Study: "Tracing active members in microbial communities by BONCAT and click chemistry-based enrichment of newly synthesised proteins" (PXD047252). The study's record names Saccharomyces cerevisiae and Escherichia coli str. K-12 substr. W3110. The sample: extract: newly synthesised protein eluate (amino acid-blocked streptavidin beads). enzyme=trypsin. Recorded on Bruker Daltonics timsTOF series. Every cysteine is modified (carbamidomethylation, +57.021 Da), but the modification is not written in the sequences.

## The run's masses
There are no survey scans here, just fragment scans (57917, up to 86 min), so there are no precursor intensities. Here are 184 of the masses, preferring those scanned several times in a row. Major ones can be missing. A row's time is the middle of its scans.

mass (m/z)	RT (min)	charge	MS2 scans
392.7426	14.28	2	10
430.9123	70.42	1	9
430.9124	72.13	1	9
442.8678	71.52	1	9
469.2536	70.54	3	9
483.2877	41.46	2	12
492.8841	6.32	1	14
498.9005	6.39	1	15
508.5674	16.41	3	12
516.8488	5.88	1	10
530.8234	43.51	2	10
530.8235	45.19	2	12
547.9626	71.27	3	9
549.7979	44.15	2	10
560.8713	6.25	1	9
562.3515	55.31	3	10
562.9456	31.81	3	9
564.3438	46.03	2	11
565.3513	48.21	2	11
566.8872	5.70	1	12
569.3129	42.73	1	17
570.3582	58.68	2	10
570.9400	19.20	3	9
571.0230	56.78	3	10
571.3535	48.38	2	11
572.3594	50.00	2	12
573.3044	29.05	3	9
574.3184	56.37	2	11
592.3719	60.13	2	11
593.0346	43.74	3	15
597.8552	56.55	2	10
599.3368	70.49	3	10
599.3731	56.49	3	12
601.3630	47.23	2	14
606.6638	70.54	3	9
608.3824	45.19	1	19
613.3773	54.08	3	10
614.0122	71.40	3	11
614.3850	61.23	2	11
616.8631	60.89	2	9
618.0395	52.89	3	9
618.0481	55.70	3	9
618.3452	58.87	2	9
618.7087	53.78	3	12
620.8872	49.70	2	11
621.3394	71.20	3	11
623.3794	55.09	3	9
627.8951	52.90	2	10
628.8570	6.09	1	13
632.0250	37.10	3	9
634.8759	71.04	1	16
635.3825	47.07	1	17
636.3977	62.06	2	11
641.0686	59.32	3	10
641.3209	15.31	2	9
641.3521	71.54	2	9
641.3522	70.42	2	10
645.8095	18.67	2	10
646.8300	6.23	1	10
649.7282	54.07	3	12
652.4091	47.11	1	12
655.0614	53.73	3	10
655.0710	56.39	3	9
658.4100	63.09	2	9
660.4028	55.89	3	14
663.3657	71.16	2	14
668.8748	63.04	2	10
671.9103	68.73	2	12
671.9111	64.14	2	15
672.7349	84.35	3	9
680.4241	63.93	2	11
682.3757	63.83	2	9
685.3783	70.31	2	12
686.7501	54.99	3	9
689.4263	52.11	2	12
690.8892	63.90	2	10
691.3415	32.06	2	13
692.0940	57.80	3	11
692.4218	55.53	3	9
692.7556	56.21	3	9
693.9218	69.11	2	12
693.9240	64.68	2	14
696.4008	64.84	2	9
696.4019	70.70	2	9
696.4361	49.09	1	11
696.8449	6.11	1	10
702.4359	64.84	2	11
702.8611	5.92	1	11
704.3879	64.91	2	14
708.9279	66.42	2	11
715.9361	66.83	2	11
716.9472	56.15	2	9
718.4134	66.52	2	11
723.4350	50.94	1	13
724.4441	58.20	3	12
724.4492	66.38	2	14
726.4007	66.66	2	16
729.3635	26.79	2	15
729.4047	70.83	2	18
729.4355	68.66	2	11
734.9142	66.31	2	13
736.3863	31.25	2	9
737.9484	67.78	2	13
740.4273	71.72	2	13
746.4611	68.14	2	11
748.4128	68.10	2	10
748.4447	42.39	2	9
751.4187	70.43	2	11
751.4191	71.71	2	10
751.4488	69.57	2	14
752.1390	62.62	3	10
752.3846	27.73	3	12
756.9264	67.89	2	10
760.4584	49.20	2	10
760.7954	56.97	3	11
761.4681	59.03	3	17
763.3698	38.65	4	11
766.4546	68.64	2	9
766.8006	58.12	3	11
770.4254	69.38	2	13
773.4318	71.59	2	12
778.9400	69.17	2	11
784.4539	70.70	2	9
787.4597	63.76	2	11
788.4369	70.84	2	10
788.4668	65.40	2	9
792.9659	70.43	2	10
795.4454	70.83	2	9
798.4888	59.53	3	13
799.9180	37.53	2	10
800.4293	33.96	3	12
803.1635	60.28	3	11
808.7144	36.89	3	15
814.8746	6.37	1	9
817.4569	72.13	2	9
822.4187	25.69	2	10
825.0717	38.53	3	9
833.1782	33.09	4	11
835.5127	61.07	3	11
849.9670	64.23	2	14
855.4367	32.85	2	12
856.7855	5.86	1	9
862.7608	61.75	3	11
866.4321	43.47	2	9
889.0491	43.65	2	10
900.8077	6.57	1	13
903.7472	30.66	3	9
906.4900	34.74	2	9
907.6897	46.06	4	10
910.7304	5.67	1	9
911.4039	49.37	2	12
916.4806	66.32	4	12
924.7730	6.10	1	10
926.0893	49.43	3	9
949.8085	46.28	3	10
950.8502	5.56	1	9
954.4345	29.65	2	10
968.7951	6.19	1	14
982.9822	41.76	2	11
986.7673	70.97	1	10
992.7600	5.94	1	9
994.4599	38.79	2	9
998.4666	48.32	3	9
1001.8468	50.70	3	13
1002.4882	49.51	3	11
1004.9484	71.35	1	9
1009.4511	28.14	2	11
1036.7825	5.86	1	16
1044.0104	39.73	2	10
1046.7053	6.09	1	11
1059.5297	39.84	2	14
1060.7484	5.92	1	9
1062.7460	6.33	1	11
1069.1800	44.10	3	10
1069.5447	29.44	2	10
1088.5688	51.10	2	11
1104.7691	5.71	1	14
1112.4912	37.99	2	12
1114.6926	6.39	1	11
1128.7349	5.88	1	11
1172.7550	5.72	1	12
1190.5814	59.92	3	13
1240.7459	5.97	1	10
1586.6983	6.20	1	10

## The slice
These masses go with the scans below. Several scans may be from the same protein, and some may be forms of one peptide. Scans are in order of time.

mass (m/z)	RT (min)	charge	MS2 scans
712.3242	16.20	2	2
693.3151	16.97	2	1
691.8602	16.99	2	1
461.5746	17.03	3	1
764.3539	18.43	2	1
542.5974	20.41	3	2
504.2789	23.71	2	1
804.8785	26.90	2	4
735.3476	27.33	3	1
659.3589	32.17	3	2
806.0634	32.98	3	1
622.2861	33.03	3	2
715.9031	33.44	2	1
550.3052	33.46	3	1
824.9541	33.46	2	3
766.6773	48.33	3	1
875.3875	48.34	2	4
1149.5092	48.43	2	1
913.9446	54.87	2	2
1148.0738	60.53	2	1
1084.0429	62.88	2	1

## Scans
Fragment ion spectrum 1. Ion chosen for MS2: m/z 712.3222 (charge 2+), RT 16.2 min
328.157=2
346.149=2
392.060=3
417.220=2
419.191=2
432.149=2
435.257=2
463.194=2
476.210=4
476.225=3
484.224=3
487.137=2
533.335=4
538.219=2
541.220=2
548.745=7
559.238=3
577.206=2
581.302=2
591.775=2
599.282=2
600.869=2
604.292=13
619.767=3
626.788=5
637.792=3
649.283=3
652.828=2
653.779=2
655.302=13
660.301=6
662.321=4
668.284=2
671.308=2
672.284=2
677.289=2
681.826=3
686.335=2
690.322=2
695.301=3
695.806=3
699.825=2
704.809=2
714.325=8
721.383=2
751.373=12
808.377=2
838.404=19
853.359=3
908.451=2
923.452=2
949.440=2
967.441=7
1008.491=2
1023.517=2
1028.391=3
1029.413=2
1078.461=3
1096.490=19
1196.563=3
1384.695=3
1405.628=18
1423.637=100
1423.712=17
Best match: NGGVEESFKGEDR
How sure: 0.99
Source protein: 2,3-bisphosphoglycerate-independent phosphoglycerate mutase (gpmI, Q8XDE9)
Peaks accounted for: 328.157 = b4 | 419.191 = y3 | 476.210 = y4 | 484.224 = y8++ | 548.745 = y9++ | 559.238 = b11-NH3++ | 626.788 = y11++ | 655.302 = y12++ | 751.373 = y6 | 838.404 = y7 | 949.440 = y8-H2O | 967.441 = y8 | 1078.461 = y9-H2O | 1096.490 = y9 | 1423.637 = p

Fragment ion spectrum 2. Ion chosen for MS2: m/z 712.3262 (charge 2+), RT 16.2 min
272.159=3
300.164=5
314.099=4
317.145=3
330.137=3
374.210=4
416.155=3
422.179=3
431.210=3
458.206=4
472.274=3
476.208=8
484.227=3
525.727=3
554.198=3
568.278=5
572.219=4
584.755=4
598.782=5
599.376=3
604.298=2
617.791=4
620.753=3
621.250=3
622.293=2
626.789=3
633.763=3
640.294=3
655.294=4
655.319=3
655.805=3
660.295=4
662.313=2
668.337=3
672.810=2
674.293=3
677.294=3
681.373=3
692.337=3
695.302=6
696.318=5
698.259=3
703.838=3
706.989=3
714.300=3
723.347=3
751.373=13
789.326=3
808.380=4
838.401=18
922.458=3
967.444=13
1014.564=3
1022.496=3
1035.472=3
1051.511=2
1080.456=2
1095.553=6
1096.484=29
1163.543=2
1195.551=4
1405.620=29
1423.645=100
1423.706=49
The same precursor as scan 1 and at about the same time. Recurring here: that scan's y4, y6, y7, y8, y8++, y9, y11++ and y12++.
Best match: NGGVEESFKGEDR
How sure: 0.99
Source protein: 2,3-bisphosphoglycerate-independent phosphoglycerate mutase (gpmI, Q8XDE9)
Peaks accounted for: 476.208 = y4 | 484.227 = y8++ | 604.298 = y5 | 617.791 = y11-H2O++ | 626.789 = y11++ | 655.294 = y12++ | 751.373 = y6 | 838.401 = y7 | 967.444 = y8 | 1096.484 = y9 | 1195.551 = y10 | 1423.645 = p

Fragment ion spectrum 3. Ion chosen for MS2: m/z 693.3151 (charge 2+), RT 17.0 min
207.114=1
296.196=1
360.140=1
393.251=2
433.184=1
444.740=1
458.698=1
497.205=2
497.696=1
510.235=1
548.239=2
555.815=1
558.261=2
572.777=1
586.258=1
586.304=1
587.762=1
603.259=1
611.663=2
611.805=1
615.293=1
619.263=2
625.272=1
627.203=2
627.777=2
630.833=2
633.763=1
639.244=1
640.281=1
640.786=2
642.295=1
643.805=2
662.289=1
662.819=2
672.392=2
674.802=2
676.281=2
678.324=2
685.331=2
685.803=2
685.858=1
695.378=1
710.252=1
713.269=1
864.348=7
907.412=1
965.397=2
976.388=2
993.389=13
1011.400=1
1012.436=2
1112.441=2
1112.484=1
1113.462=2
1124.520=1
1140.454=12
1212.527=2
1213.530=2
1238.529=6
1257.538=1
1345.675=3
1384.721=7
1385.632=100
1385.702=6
Best match: unknown

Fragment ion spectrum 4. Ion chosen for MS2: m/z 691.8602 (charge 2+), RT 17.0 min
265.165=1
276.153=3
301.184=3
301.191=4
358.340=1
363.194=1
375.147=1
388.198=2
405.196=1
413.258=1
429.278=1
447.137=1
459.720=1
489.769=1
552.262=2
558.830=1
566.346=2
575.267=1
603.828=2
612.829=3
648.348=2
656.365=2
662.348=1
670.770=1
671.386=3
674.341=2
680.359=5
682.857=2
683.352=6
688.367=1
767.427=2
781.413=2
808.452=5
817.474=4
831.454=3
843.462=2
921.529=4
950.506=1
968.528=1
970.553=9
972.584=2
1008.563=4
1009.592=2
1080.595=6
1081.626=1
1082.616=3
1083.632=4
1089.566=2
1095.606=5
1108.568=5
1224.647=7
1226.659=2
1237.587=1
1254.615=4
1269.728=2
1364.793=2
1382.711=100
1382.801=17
Best match: SAESSLKKFEEK
How sure: 0.99
Source protein: 2,3-bisphosphoglycerate-independent phosphoglycerate mutase (gpmI, Q8XDE9)
Peaks accounted for: 276.153 = y2 | 375.147 = b4 | 405.196 = y3 | 489.769 = b9++ | 552.262 = y4 | 575.267 = b6 | 603.828 = y10-H2O++ | 612.829 = y10++ | 648.348 = y11++ | 662.348 = y5-H2O | 680.359 = y5 | 682.857 = p-H2O++ | 683.352 = p-NH3++ | 808.452 = y6 | 831.454 = b8 | 921.529 = y7 | 1008.563 = y8 | 1089.566 = b10-H2O | 1095.606 = y9 | 1224.647 = y10 | 1382.711 = p
Looks chimeric with: IGIQPGHIHKPGK, 2+, precursor 691.40. Ions: 301.184 = y3 | 429.278 = y4 | 970.553 = y9 | 1081.626 = b10

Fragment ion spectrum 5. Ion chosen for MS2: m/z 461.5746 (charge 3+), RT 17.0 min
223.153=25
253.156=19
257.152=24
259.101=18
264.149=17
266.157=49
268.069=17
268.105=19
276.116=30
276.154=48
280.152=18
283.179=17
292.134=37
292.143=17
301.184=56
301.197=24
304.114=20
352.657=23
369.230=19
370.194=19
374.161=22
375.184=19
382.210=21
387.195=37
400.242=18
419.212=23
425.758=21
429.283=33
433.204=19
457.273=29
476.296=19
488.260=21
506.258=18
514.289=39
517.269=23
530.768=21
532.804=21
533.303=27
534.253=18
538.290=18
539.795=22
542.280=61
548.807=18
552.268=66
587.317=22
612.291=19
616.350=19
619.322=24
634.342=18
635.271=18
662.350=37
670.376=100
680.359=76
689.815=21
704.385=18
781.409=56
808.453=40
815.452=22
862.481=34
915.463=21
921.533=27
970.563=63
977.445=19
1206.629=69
Same neutral mass as scan 4, at another charge and at about the same time. Shared peaks include that scan's y2, y4, y5, y6 and y7.
Best match: SAESSLKKFEEK
How sure: 0.90
Source protein: 2,3-bisphosphoglycerate-independent phosphoglycerate mutase (gpmI, Q8XDE9)
Peaks accounted for: 276.154 = y2 | 304.114 = ESS internal | 533.303 = KKFE internal | 534.253 = y4-H2O | 539.795 = y9-NH3++ | 552.268 = y4 | 662.350 = y5-H2O | 680.359 = y5 | 808.453 = y6 | 921.533 = y7 | 1206.629 = y10-H2O

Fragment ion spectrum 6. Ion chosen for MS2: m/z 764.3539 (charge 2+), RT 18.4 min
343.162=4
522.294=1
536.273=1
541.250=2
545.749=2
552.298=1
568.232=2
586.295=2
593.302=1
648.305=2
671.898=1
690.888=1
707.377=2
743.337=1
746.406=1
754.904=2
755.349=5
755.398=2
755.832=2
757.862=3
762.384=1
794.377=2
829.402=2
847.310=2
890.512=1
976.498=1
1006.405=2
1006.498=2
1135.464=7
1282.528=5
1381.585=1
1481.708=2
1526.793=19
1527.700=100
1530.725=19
Best match: AAYARDENDEFVK
How sure: 0.85
Close rivals: other (confidence 0.15)
Source protein: 2,3-bisphosphoglycerate-independent phosphoglycerate mutase (gpmI, Q8XDE9)
Peaks accounted for: 522.294 = y4 | 568.232 = b10++ | 648.305 = b6 | 755.349 = p-H2O++ | 755.832 = p-NH3++ | 1006.405 = b9 | 1135.464 = b10 | 1282.528 = b11 | 1381.585 = b12 | 1527.700 = p

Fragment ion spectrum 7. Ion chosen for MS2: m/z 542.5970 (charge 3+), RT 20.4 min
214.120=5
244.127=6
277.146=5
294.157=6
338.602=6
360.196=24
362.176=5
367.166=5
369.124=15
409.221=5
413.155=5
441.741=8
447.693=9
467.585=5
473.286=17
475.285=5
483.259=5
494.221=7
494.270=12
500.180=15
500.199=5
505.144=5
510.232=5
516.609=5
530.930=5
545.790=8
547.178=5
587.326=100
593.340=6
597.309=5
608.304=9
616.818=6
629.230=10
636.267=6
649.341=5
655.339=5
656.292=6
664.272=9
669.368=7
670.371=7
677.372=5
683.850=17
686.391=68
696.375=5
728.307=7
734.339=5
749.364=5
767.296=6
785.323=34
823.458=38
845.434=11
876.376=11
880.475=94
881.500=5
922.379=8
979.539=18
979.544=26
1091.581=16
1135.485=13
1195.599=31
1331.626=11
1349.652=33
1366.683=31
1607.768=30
Best match: QMGNSEVGHVNLGAGR
How sure: 0.99
Source protein: 2,3-bisphosphoglycerate-independent phosphoglycerate mutase (gpmI, Q8XDE9)
Peaks accounted for: 214.120 = VN internal | 294.157 = VGH internal | 360.196 = y4 | 413.155 = b4-H2O | 473.286 = y5 | 500.199 = b5-H2O | 545.790 = y11-H2O++ | 587.326 = y6 | 629.230 = b6-H2O | 655.339 = y13++ | 669.368 = y7-NH3 | 683.850 = y14++ | 686.391 = y7 | 728.307 = b7-H2O | 749.364 = y15++ | 785.323 = b8-H2O | 823.458 = y8 | 880.475 = y9 | 922.379 = b9-H2O | 979.544 = y10 | 1091.581 = y11-NH3 | 1135.485 = b11-H2O | 1195.599 = y12 | 1349.652 = y14-NH3 | 1366.683 = y14

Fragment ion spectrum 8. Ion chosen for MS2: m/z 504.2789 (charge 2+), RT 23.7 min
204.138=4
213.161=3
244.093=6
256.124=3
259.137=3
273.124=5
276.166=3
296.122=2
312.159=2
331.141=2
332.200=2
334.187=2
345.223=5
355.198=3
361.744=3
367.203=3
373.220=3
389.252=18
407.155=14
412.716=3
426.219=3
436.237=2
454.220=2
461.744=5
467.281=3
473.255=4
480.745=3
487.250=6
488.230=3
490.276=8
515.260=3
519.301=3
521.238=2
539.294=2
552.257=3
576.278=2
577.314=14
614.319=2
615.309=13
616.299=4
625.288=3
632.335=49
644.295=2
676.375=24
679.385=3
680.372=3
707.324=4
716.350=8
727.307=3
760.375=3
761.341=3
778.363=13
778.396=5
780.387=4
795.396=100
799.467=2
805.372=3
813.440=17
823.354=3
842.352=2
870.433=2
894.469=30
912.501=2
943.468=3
Best match: IVYQDLTR
How sure: 0.98
Source protein: 2,3-bisphosphoglycerate-independent phosphoglycerate mutase (gpmI, Q8XDE9)
Peaks accounted for: 213.161 = b2 | 244.093 = QD internal | 259.137 = y2-NH3 | 276.166 = y2 | 389.252 = y3 | 407.155 = YQD internal | 487.250 = b4-NH3 | 614.319 = y5-H2O | 615.309 = y5-NH3 | 632.335 = y5 | 778.363 = y6-NH3 | 795.396 = y6 | 894.469 = y7

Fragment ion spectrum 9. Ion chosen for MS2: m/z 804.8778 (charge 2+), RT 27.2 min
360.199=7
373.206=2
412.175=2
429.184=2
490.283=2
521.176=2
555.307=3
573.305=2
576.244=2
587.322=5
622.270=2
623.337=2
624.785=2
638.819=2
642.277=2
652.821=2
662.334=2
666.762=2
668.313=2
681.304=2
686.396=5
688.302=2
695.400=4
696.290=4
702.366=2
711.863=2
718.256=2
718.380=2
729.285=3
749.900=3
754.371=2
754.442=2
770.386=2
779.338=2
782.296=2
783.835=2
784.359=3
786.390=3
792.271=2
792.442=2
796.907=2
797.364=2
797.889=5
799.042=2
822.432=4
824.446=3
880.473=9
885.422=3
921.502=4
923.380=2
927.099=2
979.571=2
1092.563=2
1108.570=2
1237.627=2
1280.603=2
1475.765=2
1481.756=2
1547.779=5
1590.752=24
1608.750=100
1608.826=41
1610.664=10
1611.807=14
Relative to scan 7, this peptide measures about 17.03 Da lighter. Recurring here: that scan's y4, y6, y7 and y9.
Best match: (pyro)-QMGNSEVGHVNLGAGR
How sure: 0.90
Source protein: 2,3-bisphosphoglycerate-independent phosphoglycerate mutase (gpmI, Q8XDE9)
Peaks accounted for: 360.199 = y4 | 490.283 = y10++ | 587.322 = y6 | 686.396 = y7 | 729.285 = b7 | 880.473 = y9 | 923.380 = b9 | 1108.570 = y11 | 1608.750 = p
Looks chimeric with: VSVSGSGNVAQYAIEK, 2+, precursor 804.91. Ions: 373.206 = b4 | 623.337 = y5 | 822.432 = y7 | 921.502 = y8 | 1092.563 = y10

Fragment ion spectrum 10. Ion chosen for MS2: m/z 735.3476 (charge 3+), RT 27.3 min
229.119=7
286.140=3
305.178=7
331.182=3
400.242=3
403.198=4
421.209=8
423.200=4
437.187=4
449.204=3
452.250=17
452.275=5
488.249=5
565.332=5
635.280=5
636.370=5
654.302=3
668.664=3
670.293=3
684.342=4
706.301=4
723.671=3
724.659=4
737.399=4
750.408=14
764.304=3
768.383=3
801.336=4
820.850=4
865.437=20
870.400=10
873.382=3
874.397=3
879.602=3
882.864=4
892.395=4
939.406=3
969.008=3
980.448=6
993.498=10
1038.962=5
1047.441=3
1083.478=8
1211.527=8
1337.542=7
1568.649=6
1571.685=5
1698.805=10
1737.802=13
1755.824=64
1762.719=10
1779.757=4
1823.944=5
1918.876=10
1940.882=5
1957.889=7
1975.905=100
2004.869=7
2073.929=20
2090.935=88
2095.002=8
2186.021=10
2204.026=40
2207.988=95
Best match: LDGYGYREEQQDNAIFSAK
How sure: 0.99
Source protein: 2,3-bisphosphoglycerate-independent phosphoglycerate mutase (gpmI, Q8XDE9)
Peaks accounted for: 229.119 = b2 | 286.140 = b3 | 305.178 = y3 | 421.209 = a4 | 449.204 = b4 | 452.250 = y4 | 488.249 = y9-H2O++ | 565.332 = y5 | 636.370 = y6 | 670.293 = b11++ | 750.408 = y7 | 768.383 = y13++ | 865.437 = y8 | 993.498 = y9 | 1083.478 = b9 | 1211.527 = b10 | 1568.649 = b13 | 1698.805 = y14 | 1737.802 = y15-H2O | 1755.824 = y15 | 1918.876 = y16 | 1957.889 = y17-H2O | 1975.905 = y17 | 2073.929 = y18-NH3 | 2090.935 = y18 | 2204.026 = p

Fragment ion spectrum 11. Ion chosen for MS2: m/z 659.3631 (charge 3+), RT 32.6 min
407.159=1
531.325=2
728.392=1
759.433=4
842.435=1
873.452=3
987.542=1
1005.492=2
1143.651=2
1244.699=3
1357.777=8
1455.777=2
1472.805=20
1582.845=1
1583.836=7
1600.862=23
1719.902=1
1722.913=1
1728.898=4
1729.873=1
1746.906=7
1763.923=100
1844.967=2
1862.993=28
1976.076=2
Relative to scan 8, the neutral mass is about 968.52 Da heavier. Moved by the same mass: scan 8's y2 to 1244.699 (y10 here), y3 to 1357.777 (y11 here), y5 to 1600.862 (y13 here), y6 to 1763.923 (y14 here), y7 to 1862.993 (y15 here).
Best match: IVYQDLTRLDVEIKDR
How sure: 0.99
Source protein: 2,3-bisphosphoglycerate-independent phosphoglycerate mutase (gpmI, Q8XDE9)
Peaks accounted for: 531.325 = y4 | 728.392 = y12-NH3++ | 759.433 = y6 | 873.452 = y14-H2O++ | 987.542 = y8 | 1143.651 = y9 | 1244.699 = y10 | 1357.777 = y11 | 1455.777 = y12-NH3 | 1472.805 = y12 | 1582.845 = y13-H2O | 1583.836 = y13-NH3 | 1600.862 = y13 | 1746.906 = y14-NH3 | 1763.923 = y14 | 1844.967 = y15-H2O | 1862.993 = y15 | 1976.076 = p

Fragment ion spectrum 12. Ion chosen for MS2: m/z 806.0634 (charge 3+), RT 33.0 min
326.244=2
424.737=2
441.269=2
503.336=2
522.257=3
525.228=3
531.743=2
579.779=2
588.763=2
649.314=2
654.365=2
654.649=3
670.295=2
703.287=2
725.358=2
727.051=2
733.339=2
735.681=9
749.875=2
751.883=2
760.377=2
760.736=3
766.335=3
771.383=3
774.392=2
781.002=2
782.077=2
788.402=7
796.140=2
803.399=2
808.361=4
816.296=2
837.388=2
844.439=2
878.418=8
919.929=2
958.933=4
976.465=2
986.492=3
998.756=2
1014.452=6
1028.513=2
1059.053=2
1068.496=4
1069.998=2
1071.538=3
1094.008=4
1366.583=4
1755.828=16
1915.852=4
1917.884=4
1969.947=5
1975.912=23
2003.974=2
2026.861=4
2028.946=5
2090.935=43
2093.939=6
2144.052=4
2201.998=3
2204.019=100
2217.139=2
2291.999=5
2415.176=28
Compared with scan 10, the neutral mass is about 212.15 Da heavier. Shared peaks include scan 10's y15, y17 and y18. Moved by the same mass: scan 10's b2 to 441.269 (b4 here).
Best match: VILDGYGYREEQQDNAIFSAK
How sure: 0.60
Close rivals: other (confidence 0.40)
Source protein: 2,3-bisphosphoglycerate-independent phosphoglycerate mutase (gpmI, Q8XDE9), if the peptide is right
Peaks accounted for: 326.244 = b3 | 441.269 = b4 | 878.418 = y15++ | 976.465 = y9-NH3 | 1094.008 = y19-NH3++ | 1755.828 = y15 | 1975.912 = y17 | 2090.935 = y18 | 2204.019 = y19

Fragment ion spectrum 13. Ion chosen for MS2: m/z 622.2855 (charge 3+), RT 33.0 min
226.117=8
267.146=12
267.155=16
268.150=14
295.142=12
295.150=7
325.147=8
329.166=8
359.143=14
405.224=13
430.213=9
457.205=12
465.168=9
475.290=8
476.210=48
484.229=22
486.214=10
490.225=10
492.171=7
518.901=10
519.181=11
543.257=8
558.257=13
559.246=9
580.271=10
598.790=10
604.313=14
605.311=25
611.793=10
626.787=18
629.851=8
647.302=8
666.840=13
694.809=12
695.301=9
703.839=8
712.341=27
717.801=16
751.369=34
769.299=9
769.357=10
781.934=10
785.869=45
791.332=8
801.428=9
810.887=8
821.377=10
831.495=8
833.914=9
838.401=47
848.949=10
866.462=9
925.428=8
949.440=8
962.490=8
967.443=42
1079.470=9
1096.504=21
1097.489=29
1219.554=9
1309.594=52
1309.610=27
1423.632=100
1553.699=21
Against scan 2, this peptide measures about 441.20 Da heavier. Recurring here: that scan's y4, y5, y6, y7, y8, y8++, y9 and y11++.
Best match: FFFNGGVEESFKGEDR
How sure: 0.99
Source protein: 2,3-bisphosphoglycerate-independent phosphoglycerate mutase (gpmI, Q8XDE9)
Peaks accounted for: 267.146 = a2 | 295.142 = b2 | 476.210 = y4 | 484.229 = y8++ | 604.313 = y5 | 626.787 = y11++ | 751.369 = y6 | 769.357 = b7 | 785.869 = y14++ | 821.377 = y7-NH3 | 838.401 = y7 | 949.440 = y8-H2O | 967.443 = y8 | 1079.470 = y9-NH3 | 1096.504 = y9 | 1309.610 = y12 | 1423.632 = y13 | 1553.699 = y14-NH3

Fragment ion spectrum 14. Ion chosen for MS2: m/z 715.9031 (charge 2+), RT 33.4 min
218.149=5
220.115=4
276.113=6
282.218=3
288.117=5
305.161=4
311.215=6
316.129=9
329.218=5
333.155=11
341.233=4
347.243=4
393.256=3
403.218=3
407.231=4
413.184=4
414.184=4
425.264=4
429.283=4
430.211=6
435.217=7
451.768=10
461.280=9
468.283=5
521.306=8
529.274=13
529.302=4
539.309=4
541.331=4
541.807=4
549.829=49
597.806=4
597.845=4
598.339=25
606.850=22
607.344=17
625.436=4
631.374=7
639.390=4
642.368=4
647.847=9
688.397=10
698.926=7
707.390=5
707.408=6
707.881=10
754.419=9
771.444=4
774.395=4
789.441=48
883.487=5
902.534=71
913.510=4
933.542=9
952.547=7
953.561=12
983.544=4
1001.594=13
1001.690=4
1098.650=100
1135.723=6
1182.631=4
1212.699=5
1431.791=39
Best match: FANPVLTGAVDKAK
How sure: 0.99
Source protein: 2,3-bisphosphoglycerate-independent phosphoglycerate mutase (gpmI, Q8XDE9)
Peaks accounted for: 218.149 = y2 | 305.161 = a3 | 316.129 = b3-NH3 | 329.218 = y3-NH3 | 333.155 = b3 | 413.184 = b4-NH3 | 430.211 = b4 | 451.768 = y9++ | 461.280 = y4 | 468.283 = PVLTG internal | 529.274 = b5 | 549.829 = y11++ | 597.845 = y12-H2O++ | 606.850 = y12++ | 631.374 = y6 | 642.368 = b6 | 688.397 = y7 | 707.390 = p-NH3++ | 771.444 = y8-H2O | 789.441 = y8 | 902.534 = y9 | 1001.594 = y10 | 1098.650 = y11 | 1212.699 = y12

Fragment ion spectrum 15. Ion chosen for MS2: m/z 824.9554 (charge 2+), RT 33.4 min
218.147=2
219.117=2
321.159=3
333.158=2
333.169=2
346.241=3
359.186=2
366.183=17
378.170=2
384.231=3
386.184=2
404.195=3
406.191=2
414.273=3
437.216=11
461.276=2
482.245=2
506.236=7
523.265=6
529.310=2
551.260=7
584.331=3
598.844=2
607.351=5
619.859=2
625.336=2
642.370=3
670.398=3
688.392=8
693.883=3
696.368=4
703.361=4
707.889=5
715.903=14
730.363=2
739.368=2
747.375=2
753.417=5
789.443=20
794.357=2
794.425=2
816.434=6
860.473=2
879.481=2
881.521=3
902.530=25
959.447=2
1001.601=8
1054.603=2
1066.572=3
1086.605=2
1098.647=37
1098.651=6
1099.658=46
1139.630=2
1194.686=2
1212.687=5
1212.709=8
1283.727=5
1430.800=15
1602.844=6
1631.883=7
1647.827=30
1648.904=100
Relative to scan 14, this peptide measures about 218.10 Da heavier. Recurring here: that scan's y2, y4, y7, y8, y9, y10, y11 and y12. Moved by the same mass, divided by the ion's charge: scan 14's b3 to 551.260 (b5 here), b5 to 747.375 (b7 here), b6 to 860.473 (b8 here), y12++ to 715.903 (y14++ here).
Best match: AFFANPVLTGAVDKAK
How sure: 0.99
Source protein: 2,3-bisphosphoglycerate-independent phosphoglycerate mutase (gpmI, Q8XDE9)
Peaks accounted for: 218.147 = y2 | 219.117 = b2 | 333.158 = FAN internal | 346.241 = y3 | 366.183 = b3 | 437.216 = b4 | 461.276 = y4 | 523.265 = a5 | 551.260 = b5 | 642.370 = y13++ | 670.398 = y7-H2O | 688.392 = y7 | 715.903 = y14++ | 730.363 = b7-NH3 | 747.375 = b7 | 789.443 = y8 | 816.434 = p-NH3++ | 860.473 = b8 | 902.530 = y9 | 1001.601 = y10 | 1098.651 = y11 | 1194.686 = y12-H2O | 1212.687 = y12 | 1283.727 = y13 | 1430.800 = y14 | 1648.904 = p

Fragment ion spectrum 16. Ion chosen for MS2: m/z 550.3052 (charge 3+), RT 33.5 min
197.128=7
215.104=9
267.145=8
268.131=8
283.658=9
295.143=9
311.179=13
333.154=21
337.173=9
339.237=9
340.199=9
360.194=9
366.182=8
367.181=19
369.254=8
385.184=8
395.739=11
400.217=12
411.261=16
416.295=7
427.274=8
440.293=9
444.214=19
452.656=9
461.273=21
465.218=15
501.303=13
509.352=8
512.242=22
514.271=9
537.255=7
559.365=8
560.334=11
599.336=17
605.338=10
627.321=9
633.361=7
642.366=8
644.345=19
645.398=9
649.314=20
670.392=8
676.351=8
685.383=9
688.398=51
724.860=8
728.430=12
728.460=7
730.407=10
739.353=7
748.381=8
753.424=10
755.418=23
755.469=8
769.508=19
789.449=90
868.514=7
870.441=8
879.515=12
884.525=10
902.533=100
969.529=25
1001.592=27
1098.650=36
Same neutral mass as scan 15, at another charge and at about the same time. Shared peaks include that scan's b3, y4, y7, y8, y9, y10, y11 and y13++.
Best match: AFFANPVLTGAVDKAK
How sure: 0.99
Source protein: 2,3-bisphosphoglycerate-independent phosphoglycerate mutase (gpmI, Q8XDE9)
Peaks accounted for: 197.128 = PV internal | 215.104 = VD internal | 295.143 = FF internal | 333.154 = FAN internal | 366.182 = b3 | 411.261 = PVLT internal | 461.273 = y4 | 501.303 = y10++ | 560.334 = y5 | 633.361 = y13-H2O++ | 642.366 = y13++ | 670.392 = y7-H2O | 688.398 = y7 | 789.449 = y8 | 884.525 = y9-H2O | 902.533 = y9 | 1001.592 = y10 | 1098.650 = y11

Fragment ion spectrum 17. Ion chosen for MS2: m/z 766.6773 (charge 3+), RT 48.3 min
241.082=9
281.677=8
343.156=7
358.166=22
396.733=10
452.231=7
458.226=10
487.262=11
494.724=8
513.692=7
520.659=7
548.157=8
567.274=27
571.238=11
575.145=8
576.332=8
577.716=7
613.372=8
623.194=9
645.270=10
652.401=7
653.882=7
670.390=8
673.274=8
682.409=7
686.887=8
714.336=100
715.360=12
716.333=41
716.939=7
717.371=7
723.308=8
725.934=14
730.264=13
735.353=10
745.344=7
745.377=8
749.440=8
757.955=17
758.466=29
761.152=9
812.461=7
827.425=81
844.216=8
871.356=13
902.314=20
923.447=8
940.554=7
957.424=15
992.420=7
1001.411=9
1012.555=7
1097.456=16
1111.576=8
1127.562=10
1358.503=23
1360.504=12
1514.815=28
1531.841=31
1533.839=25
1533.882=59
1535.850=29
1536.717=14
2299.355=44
Best match: AEGQPDAAMEDGDALIFMNFR
How sure: 0.90
Source protein: 2,3-bisphosphoglycerate-independent phosphoglycerate mutase (gpmI, Q8XDE9)
Peaks accounted for: 567.274 = y4 | 714.336 = y5 | 723.308 = b8-NH3 | 827.425 = y6 | 871.356 = b9 | 1358.503 = b14

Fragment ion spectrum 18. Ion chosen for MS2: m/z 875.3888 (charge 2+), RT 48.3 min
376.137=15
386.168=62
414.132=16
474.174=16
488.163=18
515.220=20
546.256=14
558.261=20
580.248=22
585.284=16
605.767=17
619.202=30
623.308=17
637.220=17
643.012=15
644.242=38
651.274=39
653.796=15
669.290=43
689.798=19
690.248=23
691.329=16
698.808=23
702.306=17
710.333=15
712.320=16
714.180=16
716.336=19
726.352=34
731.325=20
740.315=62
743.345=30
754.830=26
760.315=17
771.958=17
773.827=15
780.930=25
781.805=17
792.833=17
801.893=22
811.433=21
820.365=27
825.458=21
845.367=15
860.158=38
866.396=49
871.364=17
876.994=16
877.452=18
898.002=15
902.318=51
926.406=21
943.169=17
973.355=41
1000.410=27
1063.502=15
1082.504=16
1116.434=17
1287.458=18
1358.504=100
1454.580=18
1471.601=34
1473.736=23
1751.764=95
Best match: AEGQPDAAMEDGDALIF
How sure: 0.99
Source protein: 2,3-bisphosphoglycerate-independent phosphoglycerate mutase (gpmI, Q8XDE9)
Peaks accounted for: 386.168 = b4 | 651.274 = b7-H2O | 669.290 = b7 | 740.315 = b8 | 866.396 = p-H2O++ | 871.364 = b9 | 1000.410 = b10 | 1287.458 = b13 | 1358.504 = b14 | 1454.580 = b15-NH3 | 1471.601 = b15

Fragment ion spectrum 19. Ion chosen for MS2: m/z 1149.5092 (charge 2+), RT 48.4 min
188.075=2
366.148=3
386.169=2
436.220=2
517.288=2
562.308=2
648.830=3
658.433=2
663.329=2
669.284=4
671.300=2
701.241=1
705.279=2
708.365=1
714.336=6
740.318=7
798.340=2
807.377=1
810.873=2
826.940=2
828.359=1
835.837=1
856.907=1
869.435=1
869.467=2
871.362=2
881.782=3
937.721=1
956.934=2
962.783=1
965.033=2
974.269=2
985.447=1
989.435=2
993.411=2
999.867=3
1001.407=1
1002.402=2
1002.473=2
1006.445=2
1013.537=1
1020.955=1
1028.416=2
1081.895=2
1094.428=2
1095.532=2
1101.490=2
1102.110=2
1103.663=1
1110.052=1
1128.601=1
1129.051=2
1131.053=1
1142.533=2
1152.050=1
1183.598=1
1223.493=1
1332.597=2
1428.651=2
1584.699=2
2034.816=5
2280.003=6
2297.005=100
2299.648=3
Compared with scan 18, this peptide measures about 548.24 Da heavier. Recurring here: that scan's b4, b7, b8 and b9.
Best match: AEGQPDAAMEDGDALIFMNFR
How sure: 0.90
Source protein: 2,3-bisphosphoglycerate-independent phosphoglycerate mutase (gpmI, Q8XDE9)
Peaks accounted for: 386.169 = b4 | 669.284 = b7 | 714.336 = y5 | 740.318 = b8 | 871.362 = b9 | 956.934 = y17++ | 1020.955 = y18++ | 1183.598 = y10 | 1584.699 = b16

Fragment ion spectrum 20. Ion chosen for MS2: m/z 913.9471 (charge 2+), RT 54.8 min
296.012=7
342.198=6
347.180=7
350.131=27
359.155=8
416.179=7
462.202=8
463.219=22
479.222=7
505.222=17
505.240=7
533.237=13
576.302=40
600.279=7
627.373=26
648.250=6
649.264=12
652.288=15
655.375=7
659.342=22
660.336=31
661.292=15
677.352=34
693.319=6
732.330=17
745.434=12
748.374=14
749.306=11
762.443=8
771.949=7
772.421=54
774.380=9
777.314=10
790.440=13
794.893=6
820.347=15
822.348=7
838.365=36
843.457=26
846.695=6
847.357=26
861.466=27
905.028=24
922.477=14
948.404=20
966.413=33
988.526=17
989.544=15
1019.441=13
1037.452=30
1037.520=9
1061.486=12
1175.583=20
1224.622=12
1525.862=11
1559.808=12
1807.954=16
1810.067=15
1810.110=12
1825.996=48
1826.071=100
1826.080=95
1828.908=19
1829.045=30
Best match: AYDLLTLAQGEFQADTA
How sure: 0.99
Source protein: 2,3-bisphosphoglycerate-independent phosphoglycerate mutase (gpmI, Q8XDE9)
Peaks accounted for: 350.131 = b3 | 359.155 = y4-H2O | 416.179 = QADT internal | 463.219 = b4 | 505.222 = y5 | 576.302 = b5 | 652.288 = y6 | 659.342 = b6-H2O | 677.352 = b6 | 762.443 = a7 | 772.421 = b7-H2O | 790.440 = b7 | 820.347 = y8-H2O | 838.365 = y8 | 843.457 = b8-H2O | 861.466 = b8 | 948.404 = y9-H2O | 966.413 = y9 | 989.544 = b9 | 1019.441 = y10-H2O | 1037.452 = y10 | 1175.583 = b11

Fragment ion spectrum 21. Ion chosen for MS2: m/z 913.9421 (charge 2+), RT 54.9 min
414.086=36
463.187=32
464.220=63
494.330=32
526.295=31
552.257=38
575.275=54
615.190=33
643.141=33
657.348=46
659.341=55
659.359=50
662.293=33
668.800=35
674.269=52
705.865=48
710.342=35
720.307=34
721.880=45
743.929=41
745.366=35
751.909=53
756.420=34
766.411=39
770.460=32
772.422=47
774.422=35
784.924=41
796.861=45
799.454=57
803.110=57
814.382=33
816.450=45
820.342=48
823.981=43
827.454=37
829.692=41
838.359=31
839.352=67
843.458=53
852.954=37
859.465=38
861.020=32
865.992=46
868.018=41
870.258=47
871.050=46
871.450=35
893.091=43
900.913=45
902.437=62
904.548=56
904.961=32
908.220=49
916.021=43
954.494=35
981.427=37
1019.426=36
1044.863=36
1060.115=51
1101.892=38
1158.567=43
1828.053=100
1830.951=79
Best match: AYDLLTLAQGEFQADTA
How sure: 0.60
Close rivals: other (confidence 0.40)
Source protein: 2,3-bisphosphoglycerate-independent phosphoglycerate mutase (gpmI, Q8XDE9), if the peptide is right
Peaks accounted for: 659.341 = b6-H2O | 772.422 = b7-H2O | 820.342 = y8-H2O | 838.359 = y8 | 843.458 = b8-H2O | 1019.426 = y10-H2O | 1158.567 = b11-NH3

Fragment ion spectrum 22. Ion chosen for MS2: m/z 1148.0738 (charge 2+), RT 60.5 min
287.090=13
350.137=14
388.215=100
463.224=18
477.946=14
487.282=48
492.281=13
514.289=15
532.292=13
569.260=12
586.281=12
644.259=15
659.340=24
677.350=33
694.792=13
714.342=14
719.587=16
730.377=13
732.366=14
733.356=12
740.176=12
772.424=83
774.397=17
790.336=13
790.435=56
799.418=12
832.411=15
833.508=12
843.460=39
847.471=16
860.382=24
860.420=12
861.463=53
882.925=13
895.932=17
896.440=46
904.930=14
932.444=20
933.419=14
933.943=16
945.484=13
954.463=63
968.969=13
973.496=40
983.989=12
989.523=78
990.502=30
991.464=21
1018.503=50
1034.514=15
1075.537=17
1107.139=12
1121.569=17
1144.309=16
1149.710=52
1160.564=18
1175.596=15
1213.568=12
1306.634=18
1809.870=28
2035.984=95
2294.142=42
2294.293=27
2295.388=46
Compared with scan 20, the neutral mass is about 468.25 Da heavier. Shared peaks include scan 20's b3, b4, b6, b7, b8, b9 and b11. Shifted by that mass: that scan's y5 to 973.496 (y10 here), y8 to 1306.634 (y13 here).
Best match: AYDLLTLAQGEFQADTAVAGLQ
How sure: 0.99
Source protein: 2,3-bisphosphoglycerate-independent phosphoglycerate mutase (gpmI, Q8XDE9)
Peaks accounted for: 350.137 = b3 | 388.215 = y4 | 463.224 = b4 | 487.282 = y5 | 659.340 = b6-H2O | 677.350 = b6 | 772.424 = b7-H2O | 774.397 = y8 | 790.435 = b7 | 843.460 = b8-H2O | 861.463 = b8 | 973.496 = y10 | 989.523 = b9 | 1175.596 = b11 | 1306.634 = y13 | 2035.984 = b20

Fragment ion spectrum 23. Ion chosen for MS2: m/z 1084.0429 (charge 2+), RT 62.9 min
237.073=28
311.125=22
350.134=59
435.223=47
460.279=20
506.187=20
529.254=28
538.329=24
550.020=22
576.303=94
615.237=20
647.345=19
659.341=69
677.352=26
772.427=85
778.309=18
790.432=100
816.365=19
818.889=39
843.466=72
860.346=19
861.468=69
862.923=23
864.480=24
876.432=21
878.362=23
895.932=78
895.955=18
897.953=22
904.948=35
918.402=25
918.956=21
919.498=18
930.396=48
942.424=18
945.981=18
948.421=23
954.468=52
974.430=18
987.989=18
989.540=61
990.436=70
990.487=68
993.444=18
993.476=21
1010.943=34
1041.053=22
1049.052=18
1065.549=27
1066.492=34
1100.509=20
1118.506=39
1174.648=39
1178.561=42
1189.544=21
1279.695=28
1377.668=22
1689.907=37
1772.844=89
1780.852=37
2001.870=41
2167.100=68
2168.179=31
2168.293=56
Relative to scan 22, the neutral mass is about 128.06 Da lighter. Recurring here: that scan's b3, b6, b7, b8 and b9. Shifted by that mass: scan 22's y13 to 1178.561 (y12 here).
Best match: AYDLLTLAQGEFQADTAVAGL
How sure: 0.90
Source protein: 2,3-bisphosphoglycerate-independent phosphoglycerate mutase (gpmI, Q8XDE9)
Peaks accounted for: 350.134 = b3 | 576.303 = b5 | 659.341 = b6-H2O | 677.352 = b6 | 772.427 = b7-H2O | 790.432 = b7 | 843.466 = b8-H2O | 861.468 = b8 | 989.540 = b9 | 1178.561 = y12 | 1377.668 = y14 | 2167.100 = p

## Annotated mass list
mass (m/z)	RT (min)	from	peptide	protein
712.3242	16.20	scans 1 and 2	NGGVEESFKGEDR	gpmI
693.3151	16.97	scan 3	unknown	-
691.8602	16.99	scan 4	SAESSLKKFEEK	gpmI
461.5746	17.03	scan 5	SAESSLKKFEEK	gpmI
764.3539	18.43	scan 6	AAYARDENDEFVK	gpmI
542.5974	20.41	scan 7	QMGNSEVGHVNLGAGR	gpmI
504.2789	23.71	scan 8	IVYQDLTR	gpmI
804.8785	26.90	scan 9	(pyro)-QMGNSEVGHVNLGAGR	gpmI
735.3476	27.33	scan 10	LDGYGYREEQQDNAIFSAK	gpmI
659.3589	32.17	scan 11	IVYQDLTRLDVEIKDR	gpmI
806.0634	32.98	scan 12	VILDGYGYREEQQDNAIFSAK (uncertain)	gpmI, if the peptide is right
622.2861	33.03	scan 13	FFFNGGVEESFKGEDR	gpmI
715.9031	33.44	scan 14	FANPVLTGAVDKAK	gpmI
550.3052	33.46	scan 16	AFFANPVLTGAVDKAK	gpmI
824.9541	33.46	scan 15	AFFANPVLTGAVDKAK	gpmI
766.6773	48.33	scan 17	AEGQPDAAMEDGDALIFMNFR	gpmI
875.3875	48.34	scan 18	AEGQPDAAMEDGDALIF	gpmI
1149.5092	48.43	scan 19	AEGQPDAAMEDGDALIFMNFR	gpmI
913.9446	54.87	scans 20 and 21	AYDLLTLAQGEFQADTA	gpmI
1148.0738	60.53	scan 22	AYDLLTLAQGEFQADTAVAGLQ	gpmI
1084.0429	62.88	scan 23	AYDLLTLAQGEFQADTAVAGL	gpmI

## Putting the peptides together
- Scans 1, 2, 4, 5, 6, 7, 8, 9, 10, 11, 13, 14, 15, 16, 17, 18, 19, 20, 22 and 23: 15 peptides of 2,3-bisphosphoglycerate-independent phosphoglycerate mutase (gpmI, Q8XDE9). These scans cover residues 13-31, 60-107, 161-172, 203-237, 243-263 and 342-357 of its 514 residues. Scans 12 and 21 may belong here too.